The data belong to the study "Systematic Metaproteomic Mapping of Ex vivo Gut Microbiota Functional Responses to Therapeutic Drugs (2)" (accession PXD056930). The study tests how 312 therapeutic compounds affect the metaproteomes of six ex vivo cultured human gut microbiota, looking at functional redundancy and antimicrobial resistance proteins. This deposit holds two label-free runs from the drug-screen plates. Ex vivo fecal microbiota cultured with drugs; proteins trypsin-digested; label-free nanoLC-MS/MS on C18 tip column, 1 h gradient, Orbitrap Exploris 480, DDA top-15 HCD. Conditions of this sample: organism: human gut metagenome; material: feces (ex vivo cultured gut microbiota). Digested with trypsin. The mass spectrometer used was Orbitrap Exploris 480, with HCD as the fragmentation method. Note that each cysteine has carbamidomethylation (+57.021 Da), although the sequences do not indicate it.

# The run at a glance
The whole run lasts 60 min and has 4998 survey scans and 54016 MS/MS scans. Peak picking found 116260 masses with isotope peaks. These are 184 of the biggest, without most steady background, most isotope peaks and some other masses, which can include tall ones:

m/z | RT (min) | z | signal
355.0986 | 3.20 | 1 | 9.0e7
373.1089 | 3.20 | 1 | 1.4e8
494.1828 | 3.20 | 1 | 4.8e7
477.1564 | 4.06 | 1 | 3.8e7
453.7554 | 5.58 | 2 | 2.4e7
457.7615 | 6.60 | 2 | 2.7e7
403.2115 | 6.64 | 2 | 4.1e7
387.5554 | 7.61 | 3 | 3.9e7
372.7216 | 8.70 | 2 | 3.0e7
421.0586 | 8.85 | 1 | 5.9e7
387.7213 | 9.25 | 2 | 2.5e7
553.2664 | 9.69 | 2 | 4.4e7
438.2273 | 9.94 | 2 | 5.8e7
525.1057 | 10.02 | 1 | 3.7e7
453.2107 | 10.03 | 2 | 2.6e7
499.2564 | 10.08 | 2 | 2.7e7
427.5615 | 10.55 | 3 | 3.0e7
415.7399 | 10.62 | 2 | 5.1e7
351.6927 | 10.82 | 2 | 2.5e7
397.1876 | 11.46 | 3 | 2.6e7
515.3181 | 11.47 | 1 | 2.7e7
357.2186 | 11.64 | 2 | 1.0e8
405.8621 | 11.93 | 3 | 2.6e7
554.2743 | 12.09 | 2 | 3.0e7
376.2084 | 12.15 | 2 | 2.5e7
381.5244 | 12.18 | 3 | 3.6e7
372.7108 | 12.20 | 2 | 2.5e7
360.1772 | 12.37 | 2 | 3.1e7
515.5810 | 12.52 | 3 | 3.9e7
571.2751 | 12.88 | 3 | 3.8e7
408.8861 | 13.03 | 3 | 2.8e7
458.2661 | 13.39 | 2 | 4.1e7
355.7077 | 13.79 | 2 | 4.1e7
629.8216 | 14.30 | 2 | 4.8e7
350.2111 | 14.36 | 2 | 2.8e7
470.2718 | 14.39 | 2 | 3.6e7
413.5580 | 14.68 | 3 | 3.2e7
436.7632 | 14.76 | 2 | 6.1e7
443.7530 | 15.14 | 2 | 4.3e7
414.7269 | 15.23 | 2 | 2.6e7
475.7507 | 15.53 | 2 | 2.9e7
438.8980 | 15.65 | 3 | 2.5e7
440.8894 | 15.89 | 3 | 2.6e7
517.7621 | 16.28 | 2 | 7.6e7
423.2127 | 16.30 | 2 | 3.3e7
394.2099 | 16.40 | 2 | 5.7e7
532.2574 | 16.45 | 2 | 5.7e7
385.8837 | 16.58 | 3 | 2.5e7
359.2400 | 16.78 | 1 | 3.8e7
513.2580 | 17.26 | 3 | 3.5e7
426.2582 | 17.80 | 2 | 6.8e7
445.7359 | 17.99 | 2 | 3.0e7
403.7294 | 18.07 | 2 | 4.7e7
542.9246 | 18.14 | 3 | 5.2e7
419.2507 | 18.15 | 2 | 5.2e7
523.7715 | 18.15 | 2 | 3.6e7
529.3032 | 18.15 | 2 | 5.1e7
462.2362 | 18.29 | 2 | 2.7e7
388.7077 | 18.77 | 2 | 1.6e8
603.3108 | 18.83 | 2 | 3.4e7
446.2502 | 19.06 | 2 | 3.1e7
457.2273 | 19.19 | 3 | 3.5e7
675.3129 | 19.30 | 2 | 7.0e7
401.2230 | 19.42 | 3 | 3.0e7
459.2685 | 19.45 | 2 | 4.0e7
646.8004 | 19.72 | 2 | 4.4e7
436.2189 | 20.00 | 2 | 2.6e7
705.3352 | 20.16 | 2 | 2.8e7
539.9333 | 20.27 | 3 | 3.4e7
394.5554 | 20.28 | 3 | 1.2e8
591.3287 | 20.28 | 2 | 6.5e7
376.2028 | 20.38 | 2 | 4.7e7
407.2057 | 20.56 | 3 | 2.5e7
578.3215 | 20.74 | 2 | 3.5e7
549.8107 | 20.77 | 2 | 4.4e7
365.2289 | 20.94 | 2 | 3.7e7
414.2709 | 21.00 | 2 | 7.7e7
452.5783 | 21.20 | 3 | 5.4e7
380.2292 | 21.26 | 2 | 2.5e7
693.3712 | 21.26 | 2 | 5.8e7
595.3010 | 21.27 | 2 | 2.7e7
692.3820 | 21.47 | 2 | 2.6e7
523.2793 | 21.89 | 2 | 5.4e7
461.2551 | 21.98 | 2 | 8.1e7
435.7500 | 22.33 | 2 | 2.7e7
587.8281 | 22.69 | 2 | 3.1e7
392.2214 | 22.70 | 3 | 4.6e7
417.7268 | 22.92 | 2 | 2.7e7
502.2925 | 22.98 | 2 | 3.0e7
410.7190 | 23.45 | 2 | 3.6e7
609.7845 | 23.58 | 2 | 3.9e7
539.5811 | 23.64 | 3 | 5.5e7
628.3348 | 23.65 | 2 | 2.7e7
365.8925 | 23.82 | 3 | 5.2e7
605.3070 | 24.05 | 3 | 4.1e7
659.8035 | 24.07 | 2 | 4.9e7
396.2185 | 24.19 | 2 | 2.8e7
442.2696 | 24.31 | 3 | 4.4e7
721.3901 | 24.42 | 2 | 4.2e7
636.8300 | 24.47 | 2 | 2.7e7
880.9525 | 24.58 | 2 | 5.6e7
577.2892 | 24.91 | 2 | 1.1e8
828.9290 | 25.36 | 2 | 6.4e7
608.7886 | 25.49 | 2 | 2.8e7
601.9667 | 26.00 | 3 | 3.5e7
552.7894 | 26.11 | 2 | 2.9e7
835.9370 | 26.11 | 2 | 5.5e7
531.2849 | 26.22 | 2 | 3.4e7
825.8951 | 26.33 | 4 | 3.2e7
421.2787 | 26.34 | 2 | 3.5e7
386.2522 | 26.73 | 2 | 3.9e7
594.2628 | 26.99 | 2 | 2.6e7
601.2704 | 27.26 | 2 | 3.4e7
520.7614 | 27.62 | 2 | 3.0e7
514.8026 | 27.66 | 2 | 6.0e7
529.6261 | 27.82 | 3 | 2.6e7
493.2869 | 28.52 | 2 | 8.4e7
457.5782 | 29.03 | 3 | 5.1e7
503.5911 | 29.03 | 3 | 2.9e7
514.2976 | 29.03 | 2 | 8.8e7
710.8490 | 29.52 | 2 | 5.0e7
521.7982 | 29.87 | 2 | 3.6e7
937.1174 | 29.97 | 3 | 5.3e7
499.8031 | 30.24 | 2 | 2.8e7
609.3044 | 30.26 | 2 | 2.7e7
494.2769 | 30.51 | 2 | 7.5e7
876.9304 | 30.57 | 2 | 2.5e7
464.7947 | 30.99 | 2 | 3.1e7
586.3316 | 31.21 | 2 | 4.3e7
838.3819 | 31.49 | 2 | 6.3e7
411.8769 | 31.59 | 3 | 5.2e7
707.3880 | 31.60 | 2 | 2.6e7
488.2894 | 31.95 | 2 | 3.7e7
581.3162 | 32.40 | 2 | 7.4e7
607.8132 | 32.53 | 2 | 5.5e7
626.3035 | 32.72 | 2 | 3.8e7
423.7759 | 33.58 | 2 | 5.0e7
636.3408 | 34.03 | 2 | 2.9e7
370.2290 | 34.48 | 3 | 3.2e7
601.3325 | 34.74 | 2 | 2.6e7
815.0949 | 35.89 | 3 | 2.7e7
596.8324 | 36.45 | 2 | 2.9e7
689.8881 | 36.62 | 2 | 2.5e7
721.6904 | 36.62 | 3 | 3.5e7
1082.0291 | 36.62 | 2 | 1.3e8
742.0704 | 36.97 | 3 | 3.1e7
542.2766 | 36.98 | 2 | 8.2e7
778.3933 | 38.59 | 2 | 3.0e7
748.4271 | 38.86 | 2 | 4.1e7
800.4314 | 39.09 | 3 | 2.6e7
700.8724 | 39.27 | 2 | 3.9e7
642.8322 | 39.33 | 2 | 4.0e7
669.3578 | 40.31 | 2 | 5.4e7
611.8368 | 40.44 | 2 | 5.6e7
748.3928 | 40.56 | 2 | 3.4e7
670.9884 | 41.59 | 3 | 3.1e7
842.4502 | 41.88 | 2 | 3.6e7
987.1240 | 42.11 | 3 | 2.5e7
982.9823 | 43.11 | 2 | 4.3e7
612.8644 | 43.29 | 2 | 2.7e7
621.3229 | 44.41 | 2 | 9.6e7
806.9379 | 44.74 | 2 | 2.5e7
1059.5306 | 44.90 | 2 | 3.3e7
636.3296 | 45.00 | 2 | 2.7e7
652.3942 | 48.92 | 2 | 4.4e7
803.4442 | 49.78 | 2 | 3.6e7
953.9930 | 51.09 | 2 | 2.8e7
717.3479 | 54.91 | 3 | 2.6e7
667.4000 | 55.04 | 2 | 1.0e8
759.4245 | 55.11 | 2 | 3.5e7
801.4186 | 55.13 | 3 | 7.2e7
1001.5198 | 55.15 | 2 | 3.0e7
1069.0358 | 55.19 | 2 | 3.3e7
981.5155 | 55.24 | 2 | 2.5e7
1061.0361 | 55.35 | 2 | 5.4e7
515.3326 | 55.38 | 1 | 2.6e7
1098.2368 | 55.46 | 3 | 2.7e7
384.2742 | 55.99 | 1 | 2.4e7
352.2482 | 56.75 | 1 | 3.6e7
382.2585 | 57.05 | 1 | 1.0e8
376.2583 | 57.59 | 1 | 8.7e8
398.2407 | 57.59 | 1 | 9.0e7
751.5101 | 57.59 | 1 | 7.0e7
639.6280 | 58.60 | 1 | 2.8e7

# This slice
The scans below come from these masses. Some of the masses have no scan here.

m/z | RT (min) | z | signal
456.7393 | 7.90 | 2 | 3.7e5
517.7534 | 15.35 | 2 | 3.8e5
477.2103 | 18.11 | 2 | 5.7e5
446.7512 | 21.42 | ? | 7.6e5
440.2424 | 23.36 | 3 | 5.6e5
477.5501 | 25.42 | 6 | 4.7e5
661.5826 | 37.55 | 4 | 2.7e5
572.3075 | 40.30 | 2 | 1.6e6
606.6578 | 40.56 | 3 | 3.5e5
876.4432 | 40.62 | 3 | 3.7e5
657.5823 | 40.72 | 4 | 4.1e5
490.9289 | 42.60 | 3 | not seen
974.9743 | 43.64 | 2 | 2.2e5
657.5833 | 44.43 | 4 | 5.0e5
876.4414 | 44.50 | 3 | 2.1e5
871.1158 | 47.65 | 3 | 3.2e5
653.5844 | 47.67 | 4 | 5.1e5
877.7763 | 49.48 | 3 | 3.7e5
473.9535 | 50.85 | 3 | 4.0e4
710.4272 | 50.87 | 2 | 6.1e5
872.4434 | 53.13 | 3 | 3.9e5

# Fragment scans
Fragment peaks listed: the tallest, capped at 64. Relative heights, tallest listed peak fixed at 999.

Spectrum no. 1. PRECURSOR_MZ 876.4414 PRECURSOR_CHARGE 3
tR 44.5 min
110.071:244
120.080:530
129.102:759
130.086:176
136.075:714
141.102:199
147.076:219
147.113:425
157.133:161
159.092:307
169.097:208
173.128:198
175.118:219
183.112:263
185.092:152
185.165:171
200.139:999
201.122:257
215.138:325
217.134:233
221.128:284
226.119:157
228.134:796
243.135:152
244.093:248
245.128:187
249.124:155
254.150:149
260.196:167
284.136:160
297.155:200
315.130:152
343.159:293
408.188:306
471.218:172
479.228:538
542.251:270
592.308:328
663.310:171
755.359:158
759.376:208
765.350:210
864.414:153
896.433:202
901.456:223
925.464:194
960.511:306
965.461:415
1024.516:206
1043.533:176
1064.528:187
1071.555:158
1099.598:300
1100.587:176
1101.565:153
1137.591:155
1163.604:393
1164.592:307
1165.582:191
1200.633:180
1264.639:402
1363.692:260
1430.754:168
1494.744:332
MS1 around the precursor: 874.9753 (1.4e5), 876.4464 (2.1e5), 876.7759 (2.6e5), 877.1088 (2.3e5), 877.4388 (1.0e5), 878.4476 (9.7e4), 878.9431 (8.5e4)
What each peak is: immonium H 110.07, immonium F 120.08, y1-H2O 129.10, y1-NH3 130.09, immonium Y 136.08, y1 147.11, a2 200.14, b2 228.13, y2 260.20, int QAP 297.16, int DQA 315.13, b3 343.16, int PFY 408.19, b4 471.22, int APFY 479.23, b5 542.25, int PFYAI 592.31, y7 759.38, y8 896.43, y19^2 1043.53, y11-CH4SO 1099.60, y11 1163.60, y12 1264.64, b12 1363.69, y14-CH4SO 1430.75, y14 1494.74
Putative IDs:
1. NLDQAPFYAIMVTPAVHHTM[+15.9949]GGIK [fairly confident, 90%]

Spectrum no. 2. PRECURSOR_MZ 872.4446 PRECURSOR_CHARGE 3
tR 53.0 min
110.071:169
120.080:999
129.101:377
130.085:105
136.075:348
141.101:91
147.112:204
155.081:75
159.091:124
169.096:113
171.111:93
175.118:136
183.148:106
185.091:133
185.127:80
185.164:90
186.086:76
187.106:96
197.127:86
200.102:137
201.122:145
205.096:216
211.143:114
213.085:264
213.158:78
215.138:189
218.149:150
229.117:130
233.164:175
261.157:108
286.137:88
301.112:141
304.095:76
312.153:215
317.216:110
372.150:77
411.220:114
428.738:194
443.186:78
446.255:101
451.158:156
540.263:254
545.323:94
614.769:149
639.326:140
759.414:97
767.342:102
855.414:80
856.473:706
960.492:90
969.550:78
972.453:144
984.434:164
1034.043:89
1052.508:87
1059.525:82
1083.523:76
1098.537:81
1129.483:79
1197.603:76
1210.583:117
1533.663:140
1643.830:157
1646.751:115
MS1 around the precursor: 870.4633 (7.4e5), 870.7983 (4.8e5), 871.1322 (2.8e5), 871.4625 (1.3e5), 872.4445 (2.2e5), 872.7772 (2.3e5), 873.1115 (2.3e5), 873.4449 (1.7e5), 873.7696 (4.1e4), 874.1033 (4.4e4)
What each peak is: immonium H 110.07, immonium F 120.08, y1-H2O 129.10, y1-NH3 130.09, immonium Y 136.08, y1 147.11, int VA 171.11, int IP-CO 183.15, int PD-CO 185.09, int LA 185.13, int TL-H2O 197.13, y2-NH3 201.12, b2 205.10, int IP 211.14, int PD 213.09, int TL 215.14, y2 218.15, int DL 229.12, int GMD 304.10, int PDV 312.15, y3 317.22, int PDVV 411.22, y8^2 428.74, y4 446.26, b4 451.16, int PDVVE 540.26, y5 545.32, int PDVVEV 639.33, y7 759.41, b14^2 767.34, y8 856.47, y9 969.55, b9 972.45, y22-NH3^2 1197.60, b14 1533.66, y15 1643.83, b15 1646.75
Putative IDs:
1. FGMDVTLAHPEGYDLIPDVVEVAK [confident, 99%]

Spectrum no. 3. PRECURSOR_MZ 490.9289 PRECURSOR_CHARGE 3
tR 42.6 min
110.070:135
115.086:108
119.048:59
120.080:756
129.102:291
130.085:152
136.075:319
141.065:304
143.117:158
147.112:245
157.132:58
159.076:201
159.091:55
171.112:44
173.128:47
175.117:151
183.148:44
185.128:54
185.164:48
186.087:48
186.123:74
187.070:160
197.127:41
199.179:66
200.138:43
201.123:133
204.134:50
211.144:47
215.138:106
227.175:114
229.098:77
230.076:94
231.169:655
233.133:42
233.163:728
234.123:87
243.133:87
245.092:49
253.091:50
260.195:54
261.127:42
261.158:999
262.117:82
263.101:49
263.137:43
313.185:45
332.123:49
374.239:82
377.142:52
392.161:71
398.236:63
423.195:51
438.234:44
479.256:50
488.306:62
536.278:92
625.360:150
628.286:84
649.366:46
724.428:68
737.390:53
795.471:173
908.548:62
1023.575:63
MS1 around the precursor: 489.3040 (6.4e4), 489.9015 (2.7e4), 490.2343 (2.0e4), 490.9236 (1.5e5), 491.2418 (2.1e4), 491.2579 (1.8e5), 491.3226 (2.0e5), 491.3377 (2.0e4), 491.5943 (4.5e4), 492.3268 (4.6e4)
What each peak is: immonium H 110.07, immonium F 120.08, y1-H2O 129.10, y1-NH3 130.09, y1 147.11, a2 159.08, b2 187.07, y2 260.20, y5^2 313.19, int DNF 377.14, y7^2 398.24, int AVHD 423.20, int HDLI 479.26, y4 488.31, y5 625.36, y6 724.43, y7 795.47, y8 908.55, y9 1023.58
Putative IDs:
1. ADNFDLAVHDLIK [fairly confident, 90%]

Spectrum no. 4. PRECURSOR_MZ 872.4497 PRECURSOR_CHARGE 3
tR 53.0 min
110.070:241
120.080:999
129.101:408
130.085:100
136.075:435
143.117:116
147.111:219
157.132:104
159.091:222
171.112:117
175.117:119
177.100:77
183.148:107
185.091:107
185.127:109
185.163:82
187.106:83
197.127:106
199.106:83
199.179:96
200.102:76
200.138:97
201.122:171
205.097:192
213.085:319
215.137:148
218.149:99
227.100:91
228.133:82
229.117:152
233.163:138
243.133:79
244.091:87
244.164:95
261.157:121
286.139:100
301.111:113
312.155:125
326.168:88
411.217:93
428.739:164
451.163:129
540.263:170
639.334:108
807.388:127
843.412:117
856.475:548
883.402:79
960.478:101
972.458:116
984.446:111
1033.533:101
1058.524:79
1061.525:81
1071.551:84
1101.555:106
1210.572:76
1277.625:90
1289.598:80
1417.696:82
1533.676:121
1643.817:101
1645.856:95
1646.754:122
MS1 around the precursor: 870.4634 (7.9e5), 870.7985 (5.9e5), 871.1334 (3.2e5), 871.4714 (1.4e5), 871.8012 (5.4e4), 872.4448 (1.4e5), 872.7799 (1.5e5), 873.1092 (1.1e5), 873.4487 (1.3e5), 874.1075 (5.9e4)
Same precursor as scan 2 and at about the same time. Shared peaks include that scan's b4, b9, b14, b15, y1, y2, y8 and y8^2.
What each peak is: immonium H 110.07, immonium F 120.08, y1-H2O 129.10, y1-NH3 130.09, immonium Y 136.08, int VA-CO 143.12, y1 147.11, int LA-CO 157.13, int VA 171.11, a2 177.10, int PD-CO 185.09, int LA 185.13, int TL-H2O 197.13, int PE-CO 199.11, y2-H2O 200.14, y2-NH3 201.12, b2 205.10, int PD 213.09, int TL 215.14, y2 218.15, int PE 227.10, int DL 229.12, int PDV 312.16, int IPD 326.17, y8^2 428.74, b4 451.16, int PDVVE 540.26, int PDVVEV 639.33, y8 856.48, b9 972.46, y19^2 1033.53, b14 1533.68, b15 1646.75
Putative IDs:
1. FGMDVTLAHPEGYDLIPDVVEVAK [fairly confident, 90%]

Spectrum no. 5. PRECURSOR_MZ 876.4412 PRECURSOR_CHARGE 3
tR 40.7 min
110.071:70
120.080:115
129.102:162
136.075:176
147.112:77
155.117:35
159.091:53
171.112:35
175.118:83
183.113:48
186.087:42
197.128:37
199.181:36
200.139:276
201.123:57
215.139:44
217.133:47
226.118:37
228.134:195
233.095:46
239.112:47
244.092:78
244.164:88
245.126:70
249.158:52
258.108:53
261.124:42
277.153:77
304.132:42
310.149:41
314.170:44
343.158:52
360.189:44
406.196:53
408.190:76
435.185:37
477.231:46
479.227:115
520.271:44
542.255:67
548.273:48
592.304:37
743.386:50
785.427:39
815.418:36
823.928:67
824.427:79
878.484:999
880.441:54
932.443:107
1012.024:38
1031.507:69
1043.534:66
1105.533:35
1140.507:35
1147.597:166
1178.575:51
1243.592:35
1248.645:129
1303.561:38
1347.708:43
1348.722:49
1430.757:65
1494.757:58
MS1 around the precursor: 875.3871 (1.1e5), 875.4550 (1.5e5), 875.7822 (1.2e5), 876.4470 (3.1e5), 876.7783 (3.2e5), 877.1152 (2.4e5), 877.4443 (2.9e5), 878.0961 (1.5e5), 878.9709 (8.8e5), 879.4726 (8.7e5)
Same precursor as scan 1, but 4 min earlier. A modification may sit on another residue here, which would move the fragments between the two sites. Shared peaks include scan 1's b2, b3, b5, y1, y14 and y19^2.
What each peak is: immonium H 110.07, immonium F 120.08, y1-H2O 129.10, immonium Y 136.08, y1 147.11, a2 200.14, b2 228.13, b3 343.16, int PFY 408.19, int APFY 479.23, b5 542.26, y7 743.39, y8 880.44, y19^2 1043.53, y11 1147.60, y12 1248.65, y13 1347.71, y13 isotope 1348.72, y14-CH4SO 1430.76, y14 1494.76
Putative IDs:
1. NLDQAPFYAIM[+15.9949]VTPAVHHTMGGIK [fairly confident, 90%]

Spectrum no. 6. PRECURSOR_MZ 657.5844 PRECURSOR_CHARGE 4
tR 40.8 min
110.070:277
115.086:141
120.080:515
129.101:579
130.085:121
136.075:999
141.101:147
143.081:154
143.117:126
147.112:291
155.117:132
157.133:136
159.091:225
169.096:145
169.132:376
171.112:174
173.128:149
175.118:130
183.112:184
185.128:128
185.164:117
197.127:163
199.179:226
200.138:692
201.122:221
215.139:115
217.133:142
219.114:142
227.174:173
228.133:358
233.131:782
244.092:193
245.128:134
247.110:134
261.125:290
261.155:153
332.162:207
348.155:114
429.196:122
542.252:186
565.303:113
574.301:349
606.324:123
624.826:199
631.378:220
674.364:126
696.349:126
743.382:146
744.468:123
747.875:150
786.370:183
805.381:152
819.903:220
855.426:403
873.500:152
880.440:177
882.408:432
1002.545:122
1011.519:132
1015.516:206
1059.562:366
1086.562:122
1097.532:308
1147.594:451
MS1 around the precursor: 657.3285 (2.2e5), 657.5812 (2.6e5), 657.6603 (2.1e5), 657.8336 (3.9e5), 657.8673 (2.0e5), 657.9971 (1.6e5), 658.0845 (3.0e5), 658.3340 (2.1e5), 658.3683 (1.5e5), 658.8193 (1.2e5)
The same neutral mass as scan 1, in a different charge state, but 4 min earlier. A modification may sit on another residue here, which would move the fragments between the two sites. The peaks in common include scan 1's b2, b5 and y1.
What each peak is: immonium H 110.07, immonium F 120.08, y1-H2O 129.10, y1-NH3 130.09, immonium Y 136.08, y1 147.11, a2 200.14, b2 228.13, int M[+15.9949]VT 348.16, b5 542.25, y11-H2O^2 565.30, y11^2 574.30, y6 606.32, y12^2 624.83, y13^2 674.36, y7 743.38, y14^2 747.88, b7 786.37, y8 880.44, y11 1147.59
Putative IDs:
1. NLDQAPFYAIM[+15.9949]VTPAVHHTMGGIK [fairly confident, 90%]
Likely also present: M[+15.9949]IAGLEEISKGEMYIGGR/3 at m/z 657.33, with y1 175.12, b2 261.13, b3 332.16, y6 696.35, y8 882.41, y10 1097.53

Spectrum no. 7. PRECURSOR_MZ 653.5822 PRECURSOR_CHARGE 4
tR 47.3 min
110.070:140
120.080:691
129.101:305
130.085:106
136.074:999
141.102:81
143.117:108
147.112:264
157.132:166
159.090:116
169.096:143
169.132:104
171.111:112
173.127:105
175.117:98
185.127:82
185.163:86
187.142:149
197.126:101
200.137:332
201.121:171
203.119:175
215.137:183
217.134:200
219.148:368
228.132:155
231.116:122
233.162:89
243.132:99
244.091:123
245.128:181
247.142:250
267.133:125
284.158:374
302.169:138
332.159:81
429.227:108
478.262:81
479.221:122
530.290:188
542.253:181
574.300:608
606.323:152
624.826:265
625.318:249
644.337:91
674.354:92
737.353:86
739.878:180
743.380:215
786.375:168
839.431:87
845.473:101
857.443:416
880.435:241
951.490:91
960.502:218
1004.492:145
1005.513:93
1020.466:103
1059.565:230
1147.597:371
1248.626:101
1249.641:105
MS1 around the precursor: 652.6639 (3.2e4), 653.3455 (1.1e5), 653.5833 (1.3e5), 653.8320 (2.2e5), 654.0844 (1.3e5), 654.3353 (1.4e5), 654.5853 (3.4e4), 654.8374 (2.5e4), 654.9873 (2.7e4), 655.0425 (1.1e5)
Compared with scan 5, the neutral mass is about 16.00 Da lighter. Recurring here: scan 5's b2, b5, y1, y7, y8, y11 and y12.
What each peak is: immonium H 110.07, immonium F 120.08, y1-H2O 129.10, y1-NH3 130.09, immonium Y 136.07, int AP-CO 141.10, int AV-CO 143.12, y1 147.11, int AI-CO 157.13, int AP 169.10, int AV 171.11, int VT-CO 173.13, int AI 185.13, a2 200.14, int VT 201.12, int MV-CO 203.12, int PF-CO 217.13, b2 228.13, int MV 231.12, int DQ 244.09, int PF 245.13, int MVT 332.16, int APFY 479.22, b5 542.25, y11^2 574.30, y6 606.32, y12^2 624.83, y13^2 674.35, y14^2 739.88, y7 743.38, b7 786.38, y8 880.44, b9 1020.47, y11 1147.60, y12 1248.63
Putative IDs:
1. NLDQAPFYAIMVTPAVHHTMGGIK [confident, 99%]

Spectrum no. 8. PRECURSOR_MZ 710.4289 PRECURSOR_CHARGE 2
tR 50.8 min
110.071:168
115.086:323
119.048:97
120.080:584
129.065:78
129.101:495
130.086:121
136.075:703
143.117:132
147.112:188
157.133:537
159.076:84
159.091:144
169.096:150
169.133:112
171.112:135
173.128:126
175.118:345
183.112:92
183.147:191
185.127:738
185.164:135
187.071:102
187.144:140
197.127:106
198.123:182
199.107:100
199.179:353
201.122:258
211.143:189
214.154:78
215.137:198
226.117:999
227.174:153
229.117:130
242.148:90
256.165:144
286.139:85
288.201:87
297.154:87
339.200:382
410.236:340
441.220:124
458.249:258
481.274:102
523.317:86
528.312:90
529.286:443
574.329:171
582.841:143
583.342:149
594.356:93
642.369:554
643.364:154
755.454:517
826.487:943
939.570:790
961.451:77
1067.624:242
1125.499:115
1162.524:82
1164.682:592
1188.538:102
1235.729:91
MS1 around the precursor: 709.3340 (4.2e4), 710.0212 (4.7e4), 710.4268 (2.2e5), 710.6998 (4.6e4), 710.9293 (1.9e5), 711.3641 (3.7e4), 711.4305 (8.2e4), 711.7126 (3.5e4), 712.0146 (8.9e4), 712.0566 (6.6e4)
What each peak is: a2 157.13, immonium W 159.09, int AP 169.10, y1 175.12, b2 185.13, int PQ-CO 198.12, int II-CO 199.18, int QL-CO 214.15, int PQ 226.12, int II 227.17, int QL 242.15, b3 256.17, int APQ 297.15, int PQL 339.20, int LAPQ 410.24, y3-NH3 441.22, y3 458.25, b5 481.27, int PQLAI 523.32, y4 529.29, y10-NH3^2 574.33, y10^2 582.84, y10^2 isotope 583.34, b6 594.36, y5 642.37, y6 755.45, y7 826.49, y8 939.57, y9 1067.62, y10 1164.68, y11 1235.73
Putative IDs:
1. ALAPQLAIIAPWR [confident, 99%]

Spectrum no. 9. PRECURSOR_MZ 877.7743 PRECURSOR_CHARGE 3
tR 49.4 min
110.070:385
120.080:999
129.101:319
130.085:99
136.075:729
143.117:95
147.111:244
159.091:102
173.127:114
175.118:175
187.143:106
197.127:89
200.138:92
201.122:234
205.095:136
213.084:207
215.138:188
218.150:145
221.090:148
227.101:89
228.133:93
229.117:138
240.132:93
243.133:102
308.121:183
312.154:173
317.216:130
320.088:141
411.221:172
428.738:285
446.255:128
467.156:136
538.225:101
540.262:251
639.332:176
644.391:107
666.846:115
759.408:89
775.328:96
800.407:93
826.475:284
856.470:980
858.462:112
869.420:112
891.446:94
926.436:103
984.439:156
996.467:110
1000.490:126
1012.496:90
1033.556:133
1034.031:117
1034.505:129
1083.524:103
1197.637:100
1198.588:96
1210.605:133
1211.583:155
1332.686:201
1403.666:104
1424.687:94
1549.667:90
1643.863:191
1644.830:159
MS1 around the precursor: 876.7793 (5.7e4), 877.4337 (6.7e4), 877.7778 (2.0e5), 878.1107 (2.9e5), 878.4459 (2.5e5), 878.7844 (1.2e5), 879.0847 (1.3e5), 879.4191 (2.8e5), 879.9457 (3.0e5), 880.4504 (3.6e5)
Relative to scan 4, this peptide measures about 15.97 Da heavier. Shared peaks include scan 4's b2, y1, y2, y8 and y8^2. Shifted by that mass: scan 4's b14 to 1549.67.
What each peak is: immonium H 110.07, immonium F 120.08, y1-H2O 129.10, y1-NH3 130.09, immonium Y 136.08, y1 147.11, int TL-CO 187.14, int TL-H2O 197.13, y2-H2O 200.14, y2-NH3 201.12, b2 205.10, int PD 213.08, int TL 215.14, y2 218.15, int GY 221.09, int PE 227.10, int DL 229.12, int PDV 312.15, y3 317.22, int GM[+15.9949]D 320.09, int PDVV 411.22, y8^2 428.74, y4 446.26, b4 467.16, int PDVVE 540.26, int PDVVEV 639.33, y6 644.39, y7 759.41, b14^2 775.33, y8 856.47, b14 1549.67
Putative IDs:
1. FGM[+15.9949]DVTLAHPEGYDLIPDVVEVAK [fairly confident, 90%]

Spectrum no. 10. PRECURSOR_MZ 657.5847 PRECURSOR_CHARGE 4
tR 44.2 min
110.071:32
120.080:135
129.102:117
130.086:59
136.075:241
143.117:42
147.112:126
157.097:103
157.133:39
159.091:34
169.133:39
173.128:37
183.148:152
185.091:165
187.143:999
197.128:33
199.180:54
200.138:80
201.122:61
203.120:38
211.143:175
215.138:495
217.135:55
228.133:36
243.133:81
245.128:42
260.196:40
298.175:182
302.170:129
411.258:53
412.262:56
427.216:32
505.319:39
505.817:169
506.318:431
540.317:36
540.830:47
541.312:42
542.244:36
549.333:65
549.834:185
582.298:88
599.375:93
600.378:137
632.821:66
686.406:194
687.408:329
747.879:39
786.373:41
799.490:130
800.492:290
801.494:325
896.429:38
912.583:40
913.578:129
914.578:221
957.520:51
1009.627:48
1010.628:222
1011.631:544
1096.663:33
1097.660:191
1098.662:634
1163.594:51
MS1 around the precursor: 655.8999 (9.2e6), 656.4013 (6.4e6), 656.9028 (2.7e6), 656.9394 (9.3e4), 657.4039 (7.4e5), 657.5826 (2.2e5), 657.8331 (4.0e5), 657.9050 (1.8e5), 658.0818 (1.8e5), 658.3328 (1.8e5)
Same precursor as scan 6, but 3 min later. A modification may sit on another residue here, which would move the fragments between the two sites. The peaks in common include scan 6's b2, b7, y1 and y14^2.
What each peak is: immonium H 110.07, immonium F 120.08, y1-H2O 129.10, y1-NH3 130.09, immonium Y 136.08, y1 147.11, a2 200.14, b2 228.13, y2 260.20, y11^2 582.30, y12^2 632.82, y14^2 747.88, b7 786.37, y8 896.43, y11 1163.59
Putative IDs:
1. NLDQAPFYAIMVTPAVHHTM[+15.9949]GGIK [fairly confident, 90%]

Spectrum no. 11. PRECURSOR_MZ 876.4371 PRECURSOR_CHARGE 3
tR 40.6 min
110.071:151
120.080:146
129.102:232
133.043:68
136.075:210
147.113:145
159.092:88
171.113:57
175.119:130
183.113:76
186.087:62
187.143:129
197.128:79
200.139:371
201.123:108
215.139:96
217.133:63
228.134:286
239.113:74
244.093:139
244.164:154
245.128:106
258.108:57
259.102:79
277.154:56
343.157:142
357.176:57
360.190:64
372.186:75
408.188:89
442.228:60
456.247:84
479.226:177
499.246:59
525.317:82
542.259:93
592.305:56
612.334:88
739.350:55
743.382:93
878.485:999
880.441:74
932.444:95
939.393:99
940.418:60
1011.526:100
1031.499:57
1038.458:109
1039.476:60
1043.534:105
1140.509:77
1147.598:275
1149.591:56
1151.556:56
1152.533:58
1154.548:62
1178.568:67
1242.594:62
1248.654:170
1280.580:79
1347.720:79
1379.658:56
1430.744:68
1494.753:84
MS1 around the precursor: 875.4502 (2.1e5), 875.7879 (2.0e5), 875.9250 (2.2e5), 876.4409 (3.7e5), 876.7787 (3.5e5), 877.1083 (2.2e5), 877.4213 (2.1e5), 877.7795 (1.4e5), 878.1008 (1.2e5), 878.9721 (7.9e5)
Same precursor as scan 5 and at about the same time. Shared peaks include that scan's y1, y7, y8, y11, y12, y13, y14 and y19^2.
What each peak is: immonium H 110.07, immonium F 120.08, y1-H2O 129.10, immonium Y 136.08, y1 147.11, a2 200.14, b2 228.13, b3 343.16, int LDQ 357.18, int PFY 408.19, int APFY 479.23, b5 542.26, int PFYAIM[+15.9949] 739.35, y7 743.38, y8 880.44, y19^2 1043.53, y11 1147.60, y12 1248.65, b11 1280.58, y13 1347.72, b12 1379.66, y14 1494.75
Putative IDs:
1. NLDQAPFYAIM[+15.9949]VTPAVHHTMGGIK [fairly confident, 90%]

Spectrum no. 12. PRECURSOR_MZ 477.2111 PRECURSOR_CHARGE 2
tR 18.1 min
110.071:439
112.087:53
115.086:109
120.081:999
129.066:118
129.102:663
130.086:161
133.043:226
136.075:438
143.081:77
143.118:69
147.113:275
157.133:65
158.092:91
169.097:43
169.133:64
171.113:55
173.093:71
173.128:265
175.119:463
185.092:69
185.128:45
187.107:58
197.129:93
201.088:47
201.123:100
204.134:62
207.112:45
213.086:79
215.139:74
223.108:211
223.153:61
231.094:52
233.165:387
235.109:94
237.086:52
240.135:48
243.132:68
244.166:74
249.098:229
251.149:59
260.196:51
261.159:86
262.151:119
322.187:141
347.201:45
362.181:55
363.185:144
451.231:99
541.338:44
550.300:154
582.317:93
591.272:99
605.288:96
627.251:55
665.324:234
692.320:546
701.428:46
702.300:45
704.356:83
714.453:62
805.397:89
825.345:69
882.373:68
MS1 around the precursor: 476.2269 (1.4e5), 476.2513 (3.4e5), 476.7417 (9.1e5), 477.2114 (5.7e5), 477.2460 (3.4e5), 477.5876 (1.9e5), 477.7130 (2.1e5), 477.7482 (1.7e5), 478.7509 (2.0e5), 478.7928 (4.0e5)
What each peak is: immonium R-NH3 112.09, immonium F 120.08, b2 129.07, immonium C(cam) 133.04, y1-NH3 158.09, y1 175.12, y2 322.19, y3 451.23, y4 550.30, y5 665.32, y6 825.35, y7 882.37
Putative IDs:
1. AGCDVEFR [confident, 99%]

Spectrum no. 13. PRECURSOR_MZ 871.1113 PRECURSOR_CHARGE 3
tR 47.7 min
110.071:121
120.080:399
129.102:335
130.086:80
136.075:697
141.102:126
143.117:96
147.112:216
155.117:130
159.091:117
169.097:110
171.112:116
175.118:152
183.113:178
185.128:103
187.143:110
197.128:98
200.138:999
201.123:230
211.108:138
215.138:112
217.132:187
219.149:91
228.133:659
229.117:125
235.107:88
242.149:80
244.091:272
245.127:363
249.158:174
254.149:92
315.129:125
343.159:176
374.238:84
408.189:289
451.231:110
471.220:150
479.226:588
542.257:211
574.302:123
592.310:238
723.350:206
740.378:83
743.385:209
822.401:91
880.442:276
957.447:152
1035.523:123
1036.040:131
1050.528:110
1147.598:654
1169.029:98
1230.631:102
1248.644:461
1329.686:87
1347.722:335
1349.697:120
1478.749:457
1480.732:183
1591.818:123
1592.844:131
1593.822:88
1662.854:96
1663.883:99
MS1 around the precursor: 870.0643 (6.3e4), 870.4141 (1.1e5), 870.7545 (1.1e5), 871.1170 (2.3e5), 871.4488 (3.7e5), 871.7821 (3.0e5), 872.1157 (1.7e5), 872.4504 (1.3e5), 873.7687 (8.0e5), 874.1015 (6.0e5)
Same neutral mass as scan 7, in a different charge state and at about the same time. Shared peaks include scan 7's b2, b5, y1, y7, y8, y11, y11^2 and y12.
What each peak is: immonium H 110.07, immonium F 120.08, y1-H2O 129.10, y1-NH3 130.09, immonium Y 136.08, int AP-CO 141.10, int AV-CO 143.12, y1 147.11, int AP 169.10, int AV 171.11, int VT-H2O 183.11, int AI 185.13, a2 200.14, int VT 201.12, b2-NH3 211.11, int PF-CO 217.13, b2 228.13, int LD 229.12, int YA 235.11, int DQ 244.09, int PF 245.13, int DQA 315.13, b3 343.16, y4 374.24, int PFY 408.19, b4 471.22, int APFY 479.23, b5 542.26, y11^2 574.30, int PFYAI 592.31, int PFYAIM 723.35, y7 743.39, y8 880.44, y19^2 1035.52, y11 1147.60, y12-H2O 1230.63, y12 1248.64, y13-H2O 1329.69, y13 1347.72, y14 1478.75, y15 1591.82, y16 1662.85
Putative IDs:
1. NLDQAPFYAIMVTPAVHHTMGGIK [confident, 99%]

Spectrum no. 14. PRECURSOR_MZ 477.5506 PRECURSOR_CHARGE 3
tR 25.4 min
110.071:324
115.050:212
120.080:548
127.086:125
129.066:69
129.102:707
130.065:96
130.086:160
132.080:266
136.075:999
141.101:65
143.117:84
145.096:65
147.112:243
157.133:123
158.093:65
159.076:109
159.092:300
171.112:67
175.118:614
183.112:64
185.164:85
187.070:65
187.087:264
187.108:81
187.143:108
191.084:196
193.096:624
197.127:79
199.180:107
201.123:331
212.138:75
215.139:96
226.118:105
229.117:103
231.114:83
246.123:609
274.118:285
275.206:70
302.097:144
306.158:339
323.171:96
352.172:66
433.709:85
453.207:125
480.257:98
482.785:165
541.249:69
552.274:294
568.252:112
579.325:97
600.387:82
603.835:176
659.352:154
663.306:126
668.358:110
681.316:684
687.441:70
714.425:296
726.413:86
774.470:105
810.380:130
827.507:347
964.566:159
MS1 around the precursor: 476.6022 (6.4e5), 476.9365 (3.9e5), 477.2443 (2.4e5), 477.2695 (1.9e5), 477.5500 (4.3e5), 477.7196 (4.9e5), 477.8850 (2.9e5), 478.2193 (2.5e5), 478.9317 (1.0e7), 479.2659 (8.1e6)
What each peak is: immonium F 120.08, immonium Y 136.08, y1-NH3 158.09, y1 175.12, a2 193.10, int GED 302.10, y2 306.16, y4 568.25, y6 810.38
Putative IDs:
1. GYGEDVNKFDMR [leaning, 65%]

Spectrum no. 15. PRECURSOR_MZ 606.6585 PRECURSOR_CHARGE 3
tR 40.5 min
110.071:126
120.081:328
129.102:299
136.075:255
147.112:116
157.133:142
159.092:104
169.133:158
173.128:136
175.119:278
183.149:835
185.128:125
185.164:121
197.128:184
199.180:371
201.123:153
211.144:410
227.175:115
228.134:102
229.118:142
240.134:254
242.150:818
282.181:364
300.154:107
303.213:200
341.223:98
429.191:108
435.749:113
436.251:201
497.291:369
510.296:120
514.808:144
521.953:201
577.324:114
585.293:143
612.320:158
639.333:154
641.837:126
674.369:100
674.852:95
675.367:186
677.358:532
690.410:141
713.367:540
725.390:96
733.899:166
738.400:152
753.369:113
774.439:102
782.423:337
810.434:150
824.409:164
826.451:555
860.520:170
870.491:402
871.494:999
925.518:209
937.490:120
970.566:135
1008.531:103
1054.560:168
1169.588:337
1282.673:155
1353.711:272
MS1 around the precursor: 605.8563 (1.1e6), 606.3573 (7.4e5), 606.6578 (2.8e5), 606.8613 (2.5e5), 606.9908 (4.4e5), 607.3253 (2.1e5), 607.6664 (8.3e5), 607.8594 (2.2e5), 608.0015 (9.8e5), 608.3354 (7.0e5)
What each peak is: immonium Y 136.08, a2 199.18, b2 227.18, b3 341.22, y14^2 674.85, y7 753.37, b8 810.43, y8 824.41, y9 937.49, y10 1008.53
Putative IDs:
1. IINEPTAAALAYGLDKGT [fairly confident, 85%]

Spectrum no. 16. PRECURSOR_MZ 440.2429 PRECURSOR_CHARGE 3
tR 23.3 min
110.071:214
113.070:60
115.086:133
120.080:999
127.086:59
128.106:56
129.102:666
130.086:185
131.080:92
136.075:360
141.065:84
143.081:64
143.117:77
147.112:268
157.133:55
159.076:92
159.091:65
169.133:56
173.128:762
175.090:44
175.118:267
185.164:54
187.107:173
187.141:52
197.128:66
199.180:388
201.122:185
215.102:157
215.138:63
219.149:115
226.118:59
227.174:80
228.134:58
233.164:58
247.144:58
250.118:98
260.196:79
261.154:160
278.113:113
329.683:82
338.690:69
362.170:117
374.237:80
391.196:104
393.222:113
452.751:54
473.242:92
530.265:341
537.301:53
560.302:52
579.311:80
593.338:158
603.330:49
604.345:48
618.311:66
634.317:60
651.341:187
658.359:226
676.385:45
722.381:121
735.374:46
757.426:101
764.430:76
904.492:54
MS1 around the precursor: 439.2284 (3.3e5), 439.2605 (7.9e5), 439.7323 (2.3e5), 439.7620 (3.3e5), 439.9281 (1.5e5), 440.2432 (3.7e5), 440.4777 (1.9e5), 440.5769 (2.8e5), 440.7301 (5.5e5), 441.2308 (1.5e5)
What each peak is: immonium F 120.08, a2 173.13, y1 175.12, b2 201.12, y7^2 329.68, int DVF 362.17, y9^2 452.75, y5 473.24, y6 530.27, y7 658.36, y8 757.43, y9 904.49
Putative IDs:
1. TVDVFVKGPGSGR [confident, 99%]

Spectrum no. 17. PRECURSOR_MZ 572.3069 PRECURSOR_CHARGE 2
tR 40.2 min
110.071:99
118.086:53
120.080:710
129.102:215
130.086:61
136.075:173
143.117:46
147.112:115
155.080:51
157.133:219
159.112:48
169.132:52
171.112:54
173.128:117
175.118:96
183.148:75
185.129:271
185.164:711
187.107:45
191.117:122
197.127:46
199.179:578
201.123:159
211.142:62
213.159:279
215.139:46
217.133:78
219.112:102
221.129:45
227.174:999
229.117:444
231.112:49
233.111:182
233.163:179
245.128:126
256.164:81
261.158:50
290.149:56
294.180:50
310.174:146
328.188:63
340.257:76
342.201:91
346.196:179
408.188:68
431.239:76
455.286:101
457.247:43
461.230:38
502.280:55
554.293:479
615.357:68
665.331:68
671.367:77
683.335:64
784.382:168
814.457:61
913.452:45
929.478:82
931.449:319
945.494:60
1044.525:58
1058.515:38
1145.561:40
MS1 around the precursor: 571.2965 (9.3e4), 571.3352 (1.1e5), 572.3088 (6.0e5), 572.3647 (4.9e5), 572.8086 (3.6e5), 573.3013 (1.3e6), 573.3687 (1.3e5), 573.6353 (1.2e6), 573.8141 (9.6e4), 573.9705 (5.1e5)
What each peak is: immonium F 120.08, y1-H2O 129.10, y1-NH3 130.09, immonium Y 136.08, y1 147.11, a2 185.16, b2 213.16, y2 310.17, int PFY 408.19, y4 554.29, y5-H2O 665.33, y5 683.34, y6 784.38, y7 931.45, y8 1044.53
Putative IDs:
1. VLFTEPFYK [confident, 99%]
Likely also present: LAAFLGSEDAQLAHFK/3 at m/z 573.30, with b2 185.13, b3 256.16, y2 294.18, y3 431.24, y5 615.36, y7 814.46, y8 929.48, y9 1058.52

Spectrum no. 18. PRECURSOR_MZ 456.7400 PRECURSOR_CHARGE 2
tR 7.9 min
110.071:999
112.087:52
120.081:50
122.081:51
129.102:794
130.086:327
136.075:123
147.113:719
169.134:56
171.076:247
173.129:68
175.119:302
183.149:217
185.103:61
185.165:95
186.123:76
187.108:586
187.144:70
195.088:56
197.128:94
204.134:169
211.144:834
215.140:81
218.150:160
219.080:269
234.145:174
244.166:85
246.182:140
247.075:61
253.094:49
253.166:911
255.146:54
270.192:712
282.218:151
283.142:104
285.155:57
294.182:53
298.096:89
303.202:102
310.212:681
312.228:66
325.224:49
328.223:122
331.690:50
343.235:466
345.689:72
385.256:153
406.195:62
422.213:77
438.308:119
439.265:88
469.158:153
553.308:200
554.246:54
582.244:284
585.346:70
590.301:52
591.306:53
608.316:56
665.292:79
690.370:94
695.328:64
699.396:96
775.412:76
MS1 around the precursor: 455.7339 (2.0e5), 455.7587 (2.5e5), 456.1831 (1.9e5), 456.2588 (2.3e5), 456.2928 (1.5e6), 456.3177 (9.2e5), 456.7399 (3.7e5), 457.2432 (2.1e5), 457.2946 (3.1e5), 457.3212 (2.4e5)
What each peak is: immonium H 110.07, y1-H2O 129.10, y1-NH3 130.09, y1 147.11, y2 218.15, int GNI 285.16, b2 298.10, b4 469.16, a5 554.25, b5 582.24, b6 695.33, y7 775.41
Putative IDs:
1. HCGNIIAK [confident, 99%]

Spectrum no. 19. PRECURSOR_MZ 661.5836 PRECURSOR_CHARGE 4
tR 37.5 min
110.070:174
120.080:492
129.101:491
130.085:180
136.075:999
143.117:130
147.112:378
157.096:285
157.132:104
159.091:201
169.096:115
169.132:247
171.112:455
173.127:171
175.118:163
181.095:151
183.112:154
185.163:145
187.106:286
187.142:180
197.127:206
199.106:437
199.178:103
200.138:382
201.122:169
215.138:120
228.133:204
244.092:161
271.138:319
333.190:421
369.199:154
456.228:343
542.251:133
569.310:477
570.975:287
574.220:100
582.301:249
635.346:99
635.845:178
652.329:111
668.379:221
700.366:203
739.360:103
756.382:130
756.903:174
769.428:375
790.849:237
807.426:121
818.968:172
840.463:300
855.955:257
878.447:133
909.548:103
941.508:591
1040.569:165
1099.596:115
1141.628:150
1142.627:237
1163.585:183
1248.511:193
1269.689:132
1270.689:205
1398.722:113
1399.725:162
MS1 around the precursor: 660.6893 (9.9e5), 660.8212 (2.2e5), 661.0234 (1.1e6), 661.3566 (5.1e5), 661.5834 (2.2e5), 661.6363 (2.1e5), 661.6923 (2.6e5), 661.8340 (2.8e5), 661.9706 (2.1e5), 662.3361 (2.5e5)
Compared with scan 10, this peptide measures about 16.00 Da heavier. Recurring here: that scan's b2, y1, y11 and y11^2.
What each peak is: immonium H 110.07, immonium F 120.08, y1-H2O 129.10, y1-NH3 130.09, immonium Y 136.08, y1 147.11, a2 200.14, b2 228.13, b5 542.25, y11^2 582.30, y11-CH4SO 1099.60, y11 1163.59
Putative IDs:
1. NLDQAPFYAIM[+15.9949]VTPAVHHTM[+15.9949]GGIK [tentative, 60%]
Likely also present: VGNPTIEGATVTATVLSHGR/3 at m/z 660.69, with b2 157.10, y1 175.12, b3 271.14, y3 369.20, y4 456.23, y5 569.31, y6 668.38, y7 769.43, y8 840.46, y9 941.51, y11 1141.63, y13 1269.69, y14 1398.72

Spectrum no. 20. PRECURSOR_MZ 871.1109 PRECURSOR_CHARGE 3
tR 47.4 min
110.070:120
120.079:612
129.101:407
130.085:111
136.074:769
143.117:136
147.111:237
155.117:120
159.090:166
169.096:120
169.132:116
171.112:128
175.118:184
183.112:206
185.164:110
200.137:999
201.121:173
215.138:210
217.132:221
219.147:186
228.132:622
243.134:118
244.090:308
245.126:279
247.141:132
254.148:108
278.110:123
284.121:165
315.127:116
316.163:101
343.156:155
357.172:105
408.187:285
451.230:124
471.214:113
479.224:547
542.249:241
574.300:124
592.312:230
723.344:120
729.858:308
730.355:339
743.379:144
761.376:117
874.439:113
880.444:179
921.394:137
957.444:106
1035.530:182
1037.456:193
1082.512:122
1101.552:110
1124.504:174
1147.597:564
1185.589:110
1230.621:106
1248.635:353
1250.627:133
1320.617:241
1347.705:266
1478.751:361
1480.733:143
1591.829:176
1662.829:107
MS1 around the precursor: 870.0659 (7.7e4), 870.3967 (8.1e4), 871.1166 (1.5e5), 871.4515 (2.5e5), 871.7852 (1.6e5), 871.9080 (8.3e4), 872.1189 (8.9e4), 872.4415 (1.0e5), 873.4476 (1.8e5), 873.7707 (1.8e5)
Same precursor as scan 13 and at about the same time. The peaks in common include that scan's y8, y11, y11^2, y12, y13, y14, y15 and y19^2.
What each peak is: immonium H 110.07, immonium F 120.08, y1-H2O 129.10, y1-NH3 130.09, immonium Y 136.07, int AV-CO 143.12, y1 147.11, int AP 169.10, int AV 171.11, int VT-H2O 183.11, a2 200.14, int VT 201.12, int PF-CO 217.13, b2 228.13, int DQ 244.09, int PF 245.13, int DQA 315.13, int APF 316.16, b3 343.16, int LDQ 357.17, int PFY 408.19, b4 471.21, int APFY 479.22, b5 542.25, y11^2 574.30, int PFYAIM 723.34, y7 743.38, y8 880.44, y19^2 1035.53, y11 1147.60, y12-H2O 1230.62, y12 1248.64, y13 1347.71, y14 1478.75, y15 1591.83
Putative IDs:
1. NLDQAPFYAIMVTPAVHHTMGGIK [confident, 99%]

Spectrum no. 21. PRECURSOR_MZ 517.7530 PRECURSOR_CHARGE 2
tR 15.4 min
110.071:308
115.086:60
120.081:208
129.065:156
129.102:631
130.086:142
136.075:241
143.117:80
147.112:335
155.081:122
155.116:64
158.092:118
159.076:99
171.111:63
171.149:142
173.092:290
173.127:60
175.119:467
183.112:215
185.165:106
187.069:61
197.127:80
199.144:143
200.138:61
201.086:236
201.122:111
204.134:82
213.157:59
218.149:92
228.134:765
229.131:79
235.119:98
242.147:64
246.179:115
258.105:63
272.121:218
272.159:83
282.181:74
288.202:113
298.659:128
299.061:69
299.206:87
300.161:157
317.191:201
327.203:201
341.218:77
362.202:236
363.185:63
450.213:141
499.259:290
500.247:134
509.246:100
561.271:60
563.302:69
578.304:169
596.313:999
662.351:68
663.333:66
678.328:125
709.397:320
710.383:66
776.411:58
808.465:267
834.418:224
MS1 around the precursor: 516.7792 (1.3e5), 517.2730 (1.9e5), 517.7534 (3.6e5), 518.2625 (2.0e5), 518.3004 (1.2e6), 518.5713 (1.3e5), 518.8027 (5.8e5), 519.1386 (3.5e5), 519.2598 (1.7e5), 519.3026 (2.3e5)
What each peak is: y1-H2O 129.10, y1-NH3 130.09, y1 147.11, a2 173.09, b2 201.09, b3 258.11, y3 363.19, y4 450.21, y5 563.30, y6 678.33, y8 834.42
Putative IDs:
1. AEGVDLSTDK [confident, 99%]

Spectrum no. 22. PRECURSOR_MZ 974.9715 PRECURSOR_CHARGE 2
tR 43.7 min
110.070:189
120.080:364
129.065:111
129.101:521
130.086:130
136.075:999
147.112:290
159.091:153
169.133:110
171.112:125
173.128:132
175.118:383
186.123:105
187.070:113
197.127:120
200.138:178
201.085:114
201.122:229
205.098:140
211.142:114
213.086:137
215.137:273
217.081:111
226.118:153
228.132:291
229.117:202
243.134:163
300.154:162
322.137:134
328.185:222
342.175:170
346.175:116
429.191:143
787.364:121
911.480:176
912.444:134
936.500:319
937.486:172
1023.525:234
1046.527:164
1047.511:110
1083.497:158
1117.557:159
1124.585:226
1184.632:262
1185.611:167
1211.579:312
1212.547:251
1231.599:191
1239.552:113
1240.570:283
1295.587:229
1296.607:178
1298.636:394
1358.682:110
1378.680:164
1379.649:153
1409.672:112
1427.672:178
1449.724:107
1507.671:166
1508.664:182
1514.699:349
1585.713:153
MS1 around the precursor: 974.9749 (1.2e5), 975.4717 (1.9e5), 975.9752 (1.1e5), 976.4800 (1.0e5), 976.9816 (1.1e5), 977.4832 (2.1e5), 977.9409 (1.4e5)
What each peak is: immonium Y 136.08, immonium W 159.09, a2 173.13, y1 175.12, b2 201.12, int SYA 322.14, b3-H2O 346.18, y7 936.50, y8 1023.53, y9 1124.59, y11 1298.64, y12-H2O 1409.67, y12 1427.67, y13 1514.70
Putative IDs:
1. LSYASESSTSPWTTYLR [confident, 99%]

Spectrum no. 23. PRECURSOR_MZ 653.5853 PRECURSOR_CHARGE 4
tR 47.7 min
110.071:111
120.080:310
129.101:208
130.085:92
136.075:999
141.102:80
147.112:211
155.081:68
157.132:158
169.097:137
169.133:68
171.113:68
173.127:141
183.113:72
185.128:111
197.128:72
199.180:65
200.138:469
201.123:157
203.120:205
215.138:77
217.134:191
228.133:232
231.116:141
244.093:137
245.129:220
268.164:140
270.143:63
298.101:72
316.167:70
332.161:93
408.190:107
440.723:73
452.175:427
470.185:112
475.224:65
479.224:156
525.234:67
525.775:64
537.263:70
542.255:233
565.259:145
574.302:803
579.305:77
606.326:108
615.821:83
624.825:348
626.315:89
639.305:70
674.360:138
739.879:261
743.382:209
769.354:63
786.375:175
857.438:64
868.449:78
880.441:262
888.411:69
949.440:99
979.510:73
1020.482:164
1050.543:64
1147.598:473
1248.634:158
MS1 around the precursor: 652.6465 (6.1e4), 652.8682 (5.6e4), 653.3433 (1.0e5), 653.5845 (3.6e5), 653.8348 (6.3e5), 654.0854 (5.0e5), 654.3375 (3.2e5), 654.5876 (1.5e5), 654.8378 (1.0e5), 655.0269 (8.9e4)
Same neutral mass as scan 13, in a different charge state and at about the same time. The peaks in common include scan 13's b2, b5, y1, y7, y8, y11, y11^2 and y12.
What each peak is: immonium H 110.07, immonium F 120.08, y1-H2O 129.10, y1-NH3 130.09, immonium Y 136.08, int AP-CO 141.10, y1 147.11, int AI-CO 157.13, int AP 169.10, int AV 171.11, int VT-CO 173.13, int VT-H2O 183.11, int AI 185.13, a2 200.14, int VT 201.12, int MV-CO 203.12, int PF-CO 217.13, b2 228.13, int MV 231.12, int DQ 244.09, int PF 245.13, int PAV 268.16, int TPA 270.14, int APF 316.17, int MVT 332.16, int PFY 408.19, y8^2 440.72, int APFY 479.22, y10^2 525.78, b5 542.26, y11^2 574.30, y6 606.33, y12-H2O^2 615.82, y12^2 624.83, b6 639.31, y13^2 674.36, y14^2 739.88, y7 743.38, b7-NH3 769.35, b7 786.38, y8 880.44, b8 949.44, y9 979.51, b9 1020.48, y10 1050.54, y11 1147.60, y12 1248.63
Putative IDs:
1. NLDQAPFYAIMVTPAVHHTMGGIK [confident, 99%]

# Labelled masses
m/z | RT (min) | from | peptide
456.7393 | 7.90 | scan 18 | HCGNIIAK
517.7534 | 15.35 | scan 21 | AEGVDLSTDK
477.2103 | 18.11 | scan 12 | AGCDVEFR
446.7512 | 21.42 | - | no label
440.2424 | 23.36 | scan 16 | TVDVFVKGPGSGR
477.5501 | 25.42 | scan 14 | GYGEDVNKFDMR (uncertain)
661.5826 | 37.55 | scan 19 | NLDQAPFYAIM[+15.9949]VTPAVHHTM[+15.9949]GGIK (uncertain)
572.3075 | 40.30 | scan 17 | VLFTEPFYK
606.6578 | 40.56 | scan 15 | IINEPTAAALAYGLDKGT
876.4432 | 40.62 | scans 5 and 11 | NLDQAPFYAIM[+15.9949]VTPAVHHTMGGIK
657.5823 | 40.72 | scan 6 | NLDQAPFYAIM[+15.9949]VTPAVHHTMGGIK
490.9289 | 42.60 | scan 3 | ADNFDLAVHDLIK
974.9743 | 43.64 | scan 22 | LSYASESSTSPWTTYLR
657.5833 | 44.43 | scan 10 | NLDQAPFYAIMVTPAVHHTM[+15.9949]GGIK
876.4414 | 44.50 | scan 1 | NLDQAPFYAIMVTPAVHHTM[+15.9949]GGIK
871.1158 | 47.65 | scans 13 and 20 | NLDQAPFYAIMVTPAVHHTMGGIK
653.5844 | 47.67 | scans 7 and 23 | NLDQAPFYAIMVTPAVHHTMGGIK
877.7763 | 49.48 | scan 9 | FGM[+15.9949]DVTLAHPEGYDLIPDVVEVAK
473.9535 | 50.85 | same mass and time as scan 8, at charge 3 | ALAPQLAIIAPWR
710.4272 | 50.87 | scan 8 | ALAPQLAIIAPWR
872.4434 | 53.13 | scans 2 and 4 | FGMDVTLAHPEGYDLIPDVVEVAK